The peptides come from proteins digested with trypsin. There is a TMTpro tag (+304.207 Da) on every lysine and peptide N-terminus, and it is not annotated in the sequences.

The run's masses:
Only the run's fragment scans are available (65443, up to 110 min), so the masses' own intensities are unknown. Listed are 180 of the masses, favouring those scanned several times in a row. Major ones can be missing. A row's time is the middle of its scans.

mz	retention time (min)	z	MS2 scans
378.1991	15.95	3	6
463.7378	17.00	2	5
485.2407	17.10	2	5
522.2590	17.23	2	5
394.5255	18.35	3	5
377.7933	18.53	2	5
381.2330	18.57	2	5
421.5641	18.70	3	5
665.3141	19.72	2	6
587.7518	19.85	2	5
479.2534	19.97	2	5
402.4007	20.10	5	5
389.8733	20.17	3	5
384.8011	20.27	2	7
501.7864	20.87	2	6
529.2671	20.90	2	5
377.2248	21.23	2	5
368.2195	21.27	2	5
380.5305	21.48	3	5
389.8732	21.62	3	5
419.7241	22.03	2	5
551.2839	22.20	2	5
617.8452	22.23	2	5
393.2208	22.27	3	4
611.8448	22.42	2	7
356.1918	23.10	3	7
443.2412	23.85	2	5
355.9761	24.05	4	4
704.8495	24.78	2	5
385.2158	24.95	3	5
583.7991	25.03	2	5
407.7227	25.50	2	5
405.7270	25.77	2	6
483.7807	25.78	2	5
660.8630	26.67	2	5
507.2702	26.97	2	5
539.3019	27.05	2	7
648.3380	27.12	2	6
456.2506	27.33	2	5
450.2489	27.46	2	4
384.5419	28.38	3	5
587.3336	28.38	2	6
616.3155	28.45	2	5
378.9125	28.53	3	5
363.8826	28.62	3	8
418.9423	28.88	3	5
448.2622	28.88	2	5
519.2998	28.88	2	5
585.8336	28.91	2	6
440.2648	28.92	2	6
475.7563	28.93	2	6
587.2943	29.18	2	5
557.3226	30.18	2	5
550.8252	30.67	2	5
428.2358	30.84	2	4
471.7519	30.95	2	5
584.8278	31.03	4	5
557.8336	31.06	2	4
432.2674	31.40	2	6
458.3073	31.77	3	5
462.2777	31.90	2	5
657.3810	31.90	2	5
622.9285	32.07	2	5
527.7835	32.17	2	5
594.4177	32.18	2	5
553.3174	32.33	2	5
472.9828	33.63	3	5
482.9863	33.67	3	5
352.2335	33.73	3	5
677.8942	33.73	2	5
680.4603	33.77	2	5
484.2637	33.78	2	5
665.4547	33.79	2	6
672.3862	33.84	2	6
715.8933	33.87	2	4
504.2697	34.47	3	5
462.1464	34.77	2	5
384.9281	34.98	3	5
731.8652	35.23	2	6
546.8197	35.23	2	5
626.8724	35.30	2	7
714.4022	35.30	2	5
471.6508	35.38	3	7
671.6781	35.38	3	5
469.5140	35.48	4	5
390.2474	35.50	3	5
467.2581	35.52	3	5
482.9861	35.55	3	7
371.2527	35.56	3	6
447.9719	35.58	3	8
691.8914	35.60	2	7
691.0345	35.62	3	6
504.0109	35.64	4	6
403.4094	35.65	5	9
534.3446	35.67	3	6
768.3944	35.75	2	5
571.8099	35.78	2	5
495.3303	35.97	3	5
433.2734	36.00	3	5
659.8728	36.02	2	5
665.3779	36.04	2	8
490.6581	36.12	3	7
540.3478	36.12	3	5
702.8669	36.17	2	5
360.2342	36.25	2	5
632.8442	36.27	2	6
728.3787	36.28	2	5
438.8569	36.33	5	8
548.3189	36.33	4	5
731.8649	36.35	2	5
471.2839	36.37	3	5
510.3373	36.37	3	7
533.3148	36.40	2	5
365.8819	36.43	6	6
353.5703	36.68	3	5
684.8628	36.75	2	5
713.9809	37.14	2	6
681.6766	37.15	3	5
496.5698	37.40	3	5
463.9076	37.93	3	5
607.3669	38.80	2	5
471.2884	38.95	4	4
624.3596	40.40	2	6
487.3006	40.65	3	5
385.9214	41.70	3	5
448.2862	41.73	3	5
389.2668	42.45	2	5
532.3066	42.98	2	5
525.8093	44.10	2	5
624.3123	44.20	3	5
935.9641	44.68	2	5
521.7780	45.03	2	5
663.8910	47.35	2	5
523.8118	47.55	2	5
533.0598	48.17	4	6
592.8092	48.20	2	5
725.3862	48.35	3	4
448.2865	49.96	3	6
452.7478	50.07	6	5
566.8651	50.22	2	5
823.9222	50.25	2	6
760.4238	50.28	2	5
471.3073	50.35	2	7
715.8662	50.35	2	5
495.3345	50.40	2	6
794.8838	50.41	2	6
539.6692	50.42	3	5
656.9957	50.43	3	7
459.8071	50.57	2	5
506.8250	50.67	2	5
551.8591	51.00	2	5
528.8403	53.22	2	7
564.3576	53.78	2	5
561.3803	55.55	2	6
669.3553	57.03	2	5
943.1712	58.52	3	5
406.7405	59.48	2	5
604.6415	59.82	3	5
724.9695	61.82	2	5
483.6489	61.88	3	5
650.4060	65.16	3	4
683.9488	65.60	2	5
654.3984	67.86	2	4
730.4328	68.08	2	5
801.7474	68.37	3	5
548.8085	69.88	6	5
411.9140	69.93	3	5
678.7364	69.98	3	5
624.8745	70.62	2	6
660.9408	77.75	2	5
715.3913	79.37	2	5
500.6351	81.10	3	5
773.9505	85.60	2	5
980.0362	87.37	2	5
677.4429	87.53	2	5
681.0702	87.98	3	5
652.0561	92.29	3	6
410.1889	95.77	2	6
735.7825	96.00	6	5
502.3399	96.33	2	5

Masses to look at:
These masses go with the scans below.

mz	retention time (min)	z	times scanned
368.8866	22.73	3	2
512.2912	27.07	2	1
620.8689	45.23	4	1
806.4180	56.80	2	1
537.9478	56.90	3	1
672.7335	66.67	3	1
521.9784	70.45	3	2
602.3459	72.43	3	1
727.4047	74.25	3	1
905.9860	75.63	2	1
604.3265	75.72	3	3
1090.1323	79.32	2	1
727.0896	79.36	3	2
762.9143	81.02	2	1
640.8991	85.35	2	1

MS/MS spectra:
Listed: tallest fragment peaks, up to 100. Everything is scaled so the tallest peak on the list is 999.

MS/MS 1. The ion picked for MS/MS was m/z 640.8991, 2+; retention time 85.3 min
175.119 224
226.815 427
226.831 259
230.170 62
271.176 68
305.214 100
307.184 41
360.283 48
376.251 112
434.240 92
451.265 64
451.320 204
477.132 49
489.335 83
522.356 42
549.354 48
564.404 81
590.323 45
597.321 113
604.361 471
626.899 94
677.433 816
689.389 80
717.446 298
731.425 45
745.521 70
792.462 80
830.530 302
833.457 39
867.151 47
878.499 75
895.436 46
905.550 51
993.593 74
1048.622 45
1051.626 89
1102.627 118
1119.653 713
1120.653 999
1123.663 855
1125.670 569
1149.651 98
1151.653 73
Sequence: ALDILYLR
Conf.: high
Annotated peaks: 175.12: y1 +R, 451.27: y3 +YL, 677.43: y5 +IL, 792.46: y6 +D, 905.55: y7 +L, 376.25: b1 +A, 489.34: b2 +L, 604.36: b3 +D, 717.45: b4 +I, 830.53: b5 +L, 993.59: b6 +Y, 271.18: y2-NH3, 434.24: y3-NH3, 305.21: intact tag

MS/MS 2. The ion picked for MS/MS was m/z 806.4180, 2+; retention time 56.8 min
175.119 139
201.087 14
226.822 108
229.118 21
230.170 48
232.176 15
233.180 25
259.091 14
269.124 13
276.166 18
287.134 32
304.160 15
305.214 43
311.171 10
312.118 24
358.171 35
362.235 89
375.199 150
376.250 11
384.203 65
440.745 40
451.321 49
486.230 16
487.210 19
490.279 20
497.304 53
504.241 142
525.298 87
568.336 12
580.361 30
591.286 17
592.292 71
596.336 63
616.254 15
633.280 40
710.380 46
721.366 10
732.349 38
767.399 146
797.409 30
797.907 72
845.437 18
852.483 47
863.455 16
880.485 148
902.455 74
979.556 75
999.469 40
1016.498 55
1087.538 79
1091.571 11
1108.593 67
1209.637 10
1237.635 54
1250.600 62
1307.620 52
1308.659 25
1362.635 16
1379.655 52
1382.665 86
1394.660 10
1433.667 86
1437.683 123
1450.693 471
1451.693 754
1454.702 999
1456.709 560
Sequence: GYANGLVEEAER
Conf.: high
Annotated peaks: 175.12: y1 +R, 304.16: y2 +E, 375.20: y3 +A, 504.24: y4 +E, 633.28: y5 +E, 732.35: y6 +V, 845.44: y7 +L, 902.46: y8 +G, 1016.50: y9 +N, 1087.54: y10 +A, 1250.60: y11 +Y, 362.24: b1 +G, 525.30: b2 +Y, 596.34: b3 +A, 710.38: b4 +N, 767.40: b5 +G, 880.49: b6 +L, 979.56: b7 +V, 1108.59: b8 +E, 1237.64: b9 +E, 287.13: y2-NH3, 358.17: y3-NH3, 486.23: y4-H2O, 487.21: y4-NH3, 616.25: y5-NH3, 999.47: y9-NH3, 863.46: b6-NH3, 1091.57: b8-NH3, 497.30: a2, 568.34: a3, 852.48: a6, 1209.64: a9, 797.41: p-H2O^2+, 797.91: p-NH3^2+, 305.21: intact tag

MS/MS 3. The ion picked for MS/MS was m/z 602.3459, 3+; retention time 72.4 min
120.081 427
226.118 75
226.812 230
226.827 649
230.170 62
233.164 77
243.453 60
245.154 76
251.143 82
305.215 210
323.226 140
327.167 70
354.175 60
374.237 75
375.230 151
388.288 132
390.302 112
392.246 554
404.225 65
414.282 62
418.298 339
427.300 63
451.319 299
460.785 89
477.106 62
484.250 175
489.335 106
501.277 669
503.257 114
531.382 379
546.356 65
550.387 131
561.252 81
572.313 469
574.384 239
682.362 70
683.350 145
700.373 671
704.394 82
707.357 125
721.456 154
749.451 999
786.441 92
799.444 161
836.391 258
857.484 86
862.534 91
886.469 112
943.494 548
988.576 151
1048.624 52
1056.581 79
Sequence: SPIFLGSVQAPGATR
Conf.: high
Annotated peaks: 404.23: y4, 501.28: y5 +P, 251.14: y5^2+, 572.31: y6 +A, 700.37: y7 +Q, 799.44: y8 +V, 886.47: y9 +S, 943.49: y10 +G, 1056.58: y11 +L, 392.25: b1 +S, 749.45: b4 +PIF, 862.53: b5 +L, 484.25: y5-NH3, 682.36: y7-H2O, 683.35: y7-NH3, 988.58: b7-H2O, 574.38: a3, 721.46: a4, 226.12: internal APG, 327.17: internal PGAT, 354.18: internal QAPG, 120.08: Imm-F, 305.22: intact tag

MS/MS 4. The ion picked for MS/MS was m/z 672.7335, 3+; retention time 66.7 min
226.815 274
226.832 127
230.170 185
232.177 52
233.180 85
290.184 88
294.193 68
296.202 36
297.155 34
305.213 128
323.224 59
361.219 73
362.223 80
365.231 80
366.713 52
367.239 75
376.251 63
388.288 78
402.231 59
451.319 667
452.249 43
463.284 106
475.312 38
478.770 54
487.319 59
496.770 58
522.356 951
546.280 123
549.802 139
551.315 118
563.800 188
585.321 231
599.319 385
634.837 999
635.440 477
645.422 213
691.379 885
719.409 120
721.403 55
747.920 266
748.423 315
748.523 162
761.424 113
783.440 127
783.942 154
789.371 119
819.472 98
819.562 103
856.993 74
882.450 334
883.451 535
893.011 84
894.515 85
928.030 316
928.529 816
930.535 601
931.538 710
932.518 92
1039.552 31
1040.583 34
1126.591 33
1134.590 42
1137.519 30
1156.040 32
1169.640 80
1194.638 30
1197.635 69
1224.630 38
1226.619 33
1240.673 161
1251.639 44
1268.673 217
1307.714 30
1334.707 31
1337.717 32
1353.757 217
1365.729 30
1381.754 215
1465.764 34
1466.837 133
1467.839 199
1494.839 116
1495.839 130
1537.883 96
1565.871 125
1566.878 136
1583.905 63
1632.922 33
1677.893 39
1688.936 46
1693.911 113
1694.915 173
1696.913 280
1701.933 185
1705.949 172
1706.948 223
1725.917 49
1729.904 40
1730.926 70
Sequence: GRPYFNSAALIAK
Conf.: high
Annotated peaks: 451.32: y1 +K, 522.36: y2 +A, 635.44: y3 +I, 748.52: y4 +L, 819.56: y5 +A, 1126.59: b7, 563.80: b7^2+, 1197.64: b8 +A, 599.32: b8^2+, 1268.67: b9 +A, 634.84: b9^2+, 1381.75: b10 +L, 691.38: b10^2+, 1494.84: b11 +I, 747.92: b11^2+, 1565.87: b12 +A, 783.44: b12^2+, 819.47: y12-NH3^2+, 761.42: b4-NH3, 1251.64: b9-NH3, 1169.64: a8, 1240.67: a9, 1353.76: a10, 1466.84: a11, 1537.88: a12, 305.21: intact tag, 748.42: b11^2+ iso1, 783.94: b12^2+ iso1, 1467.84: a11 iso1, 1495.84: b11 iso1, 1566.88: b12 iso1

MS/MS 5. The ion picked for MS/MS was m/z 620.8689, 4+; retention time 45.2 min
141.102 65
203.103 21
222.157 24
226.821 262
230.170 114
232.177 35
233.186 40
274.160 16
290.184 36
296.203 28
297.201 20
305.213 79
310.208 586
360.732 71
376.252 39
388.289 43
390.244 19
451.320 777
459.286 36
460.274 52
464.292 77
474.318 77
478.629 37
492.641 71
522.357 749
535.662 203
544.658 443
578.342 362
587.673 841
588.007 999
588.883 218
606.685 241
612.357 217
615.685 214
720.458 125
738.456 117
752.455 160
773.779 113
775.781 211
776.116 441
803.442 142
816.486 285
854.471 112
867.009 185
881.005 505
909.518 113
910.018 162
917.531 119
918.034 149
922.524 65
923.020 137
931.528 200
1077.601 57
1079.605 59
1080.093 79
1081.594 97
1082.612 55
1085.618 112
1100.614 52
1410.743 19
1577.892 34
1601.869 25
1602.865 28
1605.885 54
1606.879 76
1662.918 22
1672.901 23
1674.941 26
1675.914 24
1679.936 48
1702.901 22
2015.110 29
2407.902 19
Sequence: AKRPWQGAQETPAK
Conf.: high
Annotated peaks: 451.32: y1 +K, 522.36: y2 +A, 310.21: y3^2+ +P, 720.46: y4 +T, 360.73: y4^2+, 1672.90: y12, 376.25: b1 +A, 459.29: b6^3+, 752.46: b8^2+ +GA, 816.49: b9^2+ +Q, 544.66: b9^3+, 881.01: b10^2+ +E, 587.67: b10^3+, 931.53: b11^2+ +T, 474.32: b3-NH3^2+, 922.52: b11-H2O^2+, 923.02: b11-NH3^2+, 305.21: intact tag, 588.01: b10^3+ iso1

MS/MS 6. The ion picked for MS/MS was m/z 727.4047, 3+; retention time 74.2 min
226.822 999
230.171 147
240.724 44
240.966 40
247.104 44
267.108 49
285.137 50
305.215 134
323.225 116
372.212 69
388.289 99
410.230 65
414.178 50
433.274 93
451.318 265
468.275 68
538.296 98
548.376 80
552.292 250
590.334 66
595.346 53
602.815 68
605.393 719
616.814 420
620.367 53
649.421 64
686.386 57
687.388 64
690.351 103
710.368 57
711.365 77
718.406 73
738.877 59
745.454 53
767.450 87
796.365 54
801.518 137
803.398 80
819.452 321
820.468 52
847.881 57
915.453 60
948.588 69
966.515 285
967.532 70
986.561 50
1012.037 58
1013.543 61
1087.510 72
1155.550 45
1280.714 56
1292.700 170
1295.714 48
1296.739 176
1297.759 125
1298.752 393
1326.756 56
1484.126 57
Sequence: QSALDFHEFPVPGK
Conf.: high
Annotated peaks: 451.32: y1 +K, 605.39: y3 +PG, 801.52: y5 +PV, 948.59: y6 +F, 433.27: b1 +Q, 819.45: b5, 966.52: b6 +F, 552.29: b7^2+ +H, 616.81: b8^2+ +E, 690.35: b9^2+ +F, 738.88: b10^2+ +P, 687.39: b4-NH3, 414.18: internal FHE, 305.22: intact tag

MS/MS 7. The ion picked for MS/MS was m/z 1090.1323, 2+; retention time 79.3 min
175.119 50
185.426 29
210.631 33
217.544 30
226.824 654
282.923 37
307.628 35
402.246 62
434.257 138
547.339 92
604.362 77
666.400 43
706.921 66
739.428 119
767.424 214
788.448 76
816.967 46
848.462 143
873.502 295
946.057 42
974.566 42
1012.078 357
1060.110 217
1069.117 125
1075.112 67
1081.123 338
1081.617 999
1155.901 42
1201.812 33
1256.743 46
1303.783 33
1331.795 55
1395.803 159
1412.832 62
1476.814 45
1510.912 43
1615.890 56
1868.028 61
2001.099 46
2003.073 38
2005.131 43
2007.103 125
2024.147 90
Sequence: EIGYPLVVRPSYVLGGR
Conf.: high
Annotated peaks: 175.12: y1 +R, 402.25: y4 +LGG, 848.46: y8, 1412.83: y13, 706.92: y13^2+, 788.45: y14^2+ +Y, 816.97: y15^2+ +G, 873.50: y16^2+ +I, 434.26: b1 +E, 547.34: b2 +I, 604.36: b3 +G, 767.42: b4 +Y, 1331.80: b9, 666.40: b9^2+, 946.06: b14^2+, 974.57: b15^2+ +G, 2005.13: b16 +G, 1395.80: y13-NH3, 1615.89: y15-NH3, 739.43: a4, 1081.12: p-H2O^2+, 1081.62: p-NH3^2+

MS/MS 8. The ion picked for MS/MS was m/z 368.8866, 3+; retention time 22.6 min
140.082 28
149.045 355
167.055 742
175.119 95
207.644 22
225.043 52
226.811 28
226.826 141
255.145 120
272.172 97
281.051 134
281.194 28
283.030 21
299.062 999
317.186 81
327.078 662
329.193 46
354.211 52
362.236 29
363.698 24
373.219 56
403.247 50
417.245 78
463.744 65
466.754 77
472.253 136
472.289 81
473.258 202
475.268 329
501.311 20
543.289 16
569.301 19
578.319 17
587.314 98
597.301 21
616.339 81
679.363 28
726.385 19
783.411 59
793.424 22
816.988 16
Sequence: GRDVTPR
Conf.: high
Annotated peaks: 175.12: y1 +R, 272.17: y2 +P, 373.22: y3 +T, 472.29: y4 +V, 587.31: y5 +D, 362.24: b1 +G, 317.19: b3^2+ +RD, 417.25: b5^2+ +VT, 255.15: y2-NH3, 569.30: y5-H2O, 726.39: y6-NH3, 363.70: y6-NH3^2+, 501.31: b2-NH3, 616.34: b3-NH3

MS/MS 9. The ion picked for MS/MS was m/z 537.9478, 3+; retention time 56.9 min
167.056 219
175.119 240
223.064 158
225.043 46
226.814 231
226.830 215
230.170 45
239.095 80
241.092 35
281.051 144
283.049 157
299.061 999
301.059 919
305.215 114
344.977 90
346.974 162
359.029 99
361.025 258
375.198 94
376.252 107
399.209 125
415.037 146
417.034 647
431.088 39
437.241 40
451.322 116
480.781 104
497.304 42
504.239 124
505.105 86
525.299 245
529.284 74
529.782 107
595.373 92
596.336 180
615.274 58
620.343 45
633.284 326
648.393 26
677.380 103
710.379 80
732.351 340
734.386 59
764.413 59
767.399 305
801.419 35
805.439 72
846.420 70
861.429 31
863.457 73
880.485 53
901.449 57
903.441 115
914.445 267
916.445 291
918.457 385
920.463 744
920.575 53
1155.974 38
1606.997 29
The same neutral mass as scan 2, in a different charge state and at about the same time. Recurring here: that scan's b4, b5, b6, y1, y3, y4, y5 and y6.
Sequence: GYANGLVEEAER
Conf.: high
Annotated peaks: 175.12: y1 +R, 375.20: y3 +AE, 504.24: y4 +E, 633.28: y5 +E, 732.35: y6 +V, 525.30: b2 +GY, 596.34: b3 +A, 710.38: b4 +N, 767.40: b5 +G, 880.49: b6 +L, 615.27: y5-H2O, 863.46: b6-NH3, 497.30: a2, 305.22: intact tag

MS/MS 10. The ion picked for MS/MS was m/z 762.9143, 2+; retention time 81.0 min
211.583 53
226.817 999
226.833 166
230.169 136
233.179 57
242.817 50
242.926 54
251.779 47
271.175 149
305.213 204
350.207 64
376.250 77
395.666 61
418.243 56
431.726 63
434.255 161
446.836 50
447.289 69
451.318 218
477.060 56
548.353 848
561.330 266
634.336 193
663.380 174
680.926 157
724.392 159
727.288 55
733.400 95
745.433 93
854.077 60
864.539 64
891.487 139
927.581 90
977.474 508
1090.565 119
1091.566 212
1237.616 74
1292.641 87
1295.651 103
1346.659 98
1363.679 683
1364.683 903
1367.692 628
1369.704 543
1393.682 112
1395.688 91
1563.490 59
Sequence: EAEVEDLFLR
Conf.: high
Annotated peaks: 548.35: y4, 663.38: y5 +D, 891.49: y7 +VE, 1091.57: y9 +AE, 434.26: b1 +E, 634.34: b3 +AE, 733.40: b4 +V, 977.47: b6 +ED, 1090.57: b7 +L, 1237.62: b8 +F, 271.18: y2-NH3, 418.24: y3-NH3, 305.21: intact tag

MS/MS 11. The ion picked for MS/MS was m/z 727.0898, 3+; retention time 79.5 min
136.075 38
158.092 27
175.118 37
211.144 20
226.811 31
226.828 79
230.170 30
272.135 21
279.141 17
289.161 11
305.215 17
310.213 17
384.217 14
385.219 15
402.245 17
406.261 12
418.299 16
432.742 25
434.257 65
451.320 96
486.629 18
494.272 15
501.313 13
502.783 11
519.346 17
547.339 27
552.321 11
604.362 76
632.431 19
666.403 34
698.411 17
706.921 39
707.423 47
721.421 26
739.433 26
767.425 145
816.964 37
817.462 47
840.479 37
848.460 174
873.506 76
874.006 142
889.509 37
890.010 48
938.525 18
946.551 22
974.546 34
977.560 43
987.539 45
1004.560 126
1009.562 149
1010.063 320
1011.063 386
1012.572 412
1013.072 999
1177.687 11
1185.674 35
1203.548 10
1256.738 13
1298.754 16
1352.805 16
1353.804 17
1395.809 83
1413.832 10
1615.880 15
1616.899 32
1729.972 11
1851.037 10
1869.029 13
Same neutral mass as scan 7, in a different charge state and at about the same time. Recurring here: that scan's b4, b9^2+, y1, y4, y8, y13^2+, y15^2+ and y16^2+.
Sequence: EIGYPLVVRPSYVLGGR
Conf.: high
Annotated peaks: 175.12: y1 +R, 289.16: y3 +GG, 402.25: y4 +L, 501.31: y5 +V, 848.46: y8 +PSY, 1004.56: y9 +R, 502.78: y9^2+, 552.32: y10^2+ +V, 706.92: y13^2+ +PLV, 816.96: y15^2+ +GY, 873.51: y16^2+ +I, 434.26: b1 +E, 547.34: b2 +I, 604.36: b3 +G, 767.43: b4 +Y, 977.56: b6 +PL, 666.40: b9^2+ +VVR, 889.51: b13^2+, 158.09: y1-NH3, 272.14: y3-NH3, 385.22: y4-NH3, 987.54: y9-NH3, 494.27: y9-NH3^2+, 1185.67: y11-NH3, 1298.75: y12-NH3, 1395.81: y13-NH3, 698.41: y13-NH3^2+, 1615.88: y15-NH3, 406.26: a1, 519.35: a2, 739.43: a4, 310.21: internal PLV, 136.08: Imm-Y, 305.22: intact tag, 707.42: y13^2+ iso1, 817.46: y15^2+ iso1, 874.01: y16^2+ iso1, 890.01: b13^2+ iso1

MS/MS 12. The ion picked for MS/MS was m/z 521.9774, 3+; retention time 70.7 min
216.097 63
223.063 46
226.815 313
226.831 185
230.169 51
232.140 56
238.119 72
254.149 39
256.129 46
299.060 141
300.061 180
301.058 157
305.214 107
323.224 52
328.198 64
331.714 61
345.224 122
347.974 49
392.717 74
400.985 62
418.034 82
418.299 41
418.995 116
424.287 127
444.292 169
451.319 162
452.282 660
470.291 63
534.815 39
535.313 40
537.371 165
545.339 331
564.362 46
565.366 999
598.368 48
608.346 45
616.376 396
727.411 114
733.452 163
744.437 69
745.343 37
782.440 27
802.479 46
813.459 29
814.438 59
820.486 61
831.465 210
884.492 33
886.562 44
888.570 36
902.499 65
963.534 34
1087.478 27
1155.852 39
Sequence: FIPASQATVLGR
Conf.: high
Annotated peaks: 232.14: y2 +GR, 345.22: y3 +L, 444.29: y4 +V, 545.34: y5 +T, 616.38: y6 +A, 744.44: y7 +Q, 831.47: y8 +S, 902.50: y9 +A, 452.28: b1 +F, 565.37: b2 +I, 733.45: b4 +PA, 820.49: b5 +S, 328.20: y3-NH3, 598.37: y6-H2O, 727.41: y7-NH3, 813.46: y8-H2O, 814.44: y8-NH3, 884.49: y9-H2O, 802.48: b5-H2O, 424.29: a1, 537.37: a2, 216.10: internal SQ, 238.12: internal PAS-H2O, 256.13: internal PAS, 305.21: intact tag

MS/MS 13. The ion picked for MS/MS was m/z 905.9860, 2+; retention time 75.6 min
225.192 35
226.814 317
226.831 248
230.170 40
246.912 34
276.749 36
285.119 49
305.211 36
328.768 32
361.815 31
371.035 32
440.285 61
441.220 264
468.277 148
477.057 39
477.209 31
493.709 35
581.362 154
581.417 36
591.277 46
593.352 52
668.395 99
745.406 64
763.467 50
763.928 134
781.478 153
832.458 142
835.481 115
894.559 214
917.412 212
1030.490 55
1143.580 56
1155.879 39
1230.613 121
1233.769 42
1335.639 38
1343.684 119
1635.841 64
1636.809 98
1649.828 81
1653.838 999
Sequence: YLSLLPYTDRHQ[+0.9840]
Conf.: high
Annotated peaks: 285.12: y2 +HQ[+0.9840], 441.22: y3 +R, 917.41: y7, 1030.49: y8 +L, 1143.58: y9 +L, 1230.61: y10 +S, 1343.68: y11 +L, 468.28: b1 +Y, 581.36: b2 +L, 668.40: b3 +S, 781.48: b4 +L, 894.56: b5 +L, 763.93: b10^2+, 832.46: b11^2+ +H, 763.47: b4-H2O, 440.29: a1, 305.21: intact tag

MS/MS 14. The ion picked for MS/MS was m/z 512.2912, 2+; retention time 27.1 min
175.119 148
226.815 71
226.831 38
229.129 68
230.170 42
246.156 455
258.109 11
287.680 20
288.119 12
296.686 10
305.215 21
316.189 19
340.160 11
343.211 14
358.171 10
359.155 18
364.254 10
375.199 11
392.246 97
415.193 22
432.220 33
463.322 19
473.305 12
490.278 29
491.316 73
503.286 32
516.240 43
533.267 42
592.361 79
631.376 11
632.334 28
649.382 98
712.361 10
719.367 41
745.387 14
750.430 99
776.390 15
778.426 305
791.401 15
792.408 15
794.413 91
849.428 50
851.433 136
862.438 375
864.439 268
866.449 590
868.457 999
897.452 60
Sequence: SVTGEAR
Conf.: high
Annotated peaks: 175.12: y1 +R, 246.16: y2 +A, 375.20: y3 +E, 432.22: y4 +G, 533.27: y5 +T, 632.33: y6 +V, 392.25: b1 +S, 491.32: b2 +V, 592.36: b3 +T, 649.38: b4 +G, 778.43: b5 +E, 229.13: y2-NH3, 358.17: y3-NH3, 415.19: y4-NH3, 516.24: y5-NH3, 473.31: b2-H2O, 631.38: b4-H2O, 364.25: a1, 463.32: a2, 750.43: a5, 503.29: p-H2O^2+, 258.11: internal GEA, 288.12: internal TGE, 359.16: internal TGEA, 305.22: intact tag

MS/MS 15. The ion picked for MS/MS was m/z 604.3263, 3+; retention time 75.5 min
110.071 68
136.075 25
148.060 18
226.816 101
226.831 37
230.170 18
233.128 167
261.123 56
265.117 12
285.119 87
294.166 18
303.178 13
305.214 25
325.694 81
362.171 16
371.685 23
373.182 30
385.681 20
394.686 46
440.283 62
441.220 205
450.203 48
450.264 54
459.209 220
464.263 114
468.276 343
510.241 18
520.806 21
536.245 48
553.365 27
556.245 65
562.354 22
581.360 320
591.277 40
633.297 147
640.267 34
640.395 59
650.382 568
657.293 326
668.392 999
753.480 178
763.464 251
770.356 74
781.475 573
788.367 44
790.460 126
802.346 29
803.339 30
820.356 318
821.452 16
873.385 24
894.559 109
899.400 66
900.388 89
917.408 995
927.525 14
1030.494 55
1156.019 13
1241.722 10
Same neutral mass as scan 13, at another charge and at about the same time. The peaks in common include that scan's b2, b3, b4, b5, y2, y3, y7 and y8.
Sequence: YLSLLPYTDRHQ[+0.9840]
Conf.: high
Annotated peaks: 148.06: y1 +Q[+0.9840], 285.12: y2 +H, 441.22: y3 +R, 556.25: y4 +D, 657.29: y5 +T, 820.36: y6 +Y, 917.41: y7 +P, 459.21: y7^2+, 1030.49: y8 +L, 468.28: b1 +Y, 581.36: b2 +L, 668.39: b3 +S, 781.48: b4 +L, 894.56: b5 +L, 640.27: y5-NH3, 802.35: y6-H2O, 899.40: y7-H2O, 900.39: y7-NH3, 450.20: y7-H2O^2+, 650.38: b3-H2O, 763.46: b4-H2O, 440.28: a1, 553.37: a2, 640.40: a3, 753.48: a4, 233.13: internal PY-CO, 261.12: internal PY, 265.12: internal YT, 294.17: internal RH, 362.17: internal PYT, 373.18: internal TDR, 510.24: internal TDRH, 536.25: internal YTDR, 633.30: internal PYTDR, 770.36: internal PYTDRH, 110.07: Imm-H, 136.08: Imm-Y, 305.21: intact tag

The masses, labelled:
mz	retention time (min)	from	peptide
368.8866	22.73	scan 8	GRDVTPR
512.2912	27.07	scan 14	SVTGEAR
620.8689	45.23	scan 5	AKRPWQGAQETPAK
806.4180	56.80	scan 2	GYANGLVEEAER
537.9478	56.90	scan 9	GYANGLVEEAER
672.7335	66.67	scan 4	GRPYFNSAALIAK
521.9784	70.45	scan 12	FIPASQATVLGR
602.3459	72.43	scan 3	SPIFLGSVQAPGATR
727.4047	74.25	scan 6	QSALDFHEFPVPGK
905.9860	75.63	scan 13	YLSLLPYTDRHQ[+0.9840]
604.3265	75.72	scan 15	YLSLLPYTDRHQ[+0.9840]
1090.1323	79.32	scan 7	EIGYPLVVRPSYVLGGR
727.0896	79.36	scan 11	EIGYPLVVRPSYVLGGR
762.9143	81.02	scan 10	EAEVEDLFLR
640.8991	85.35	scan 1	ALDILYLR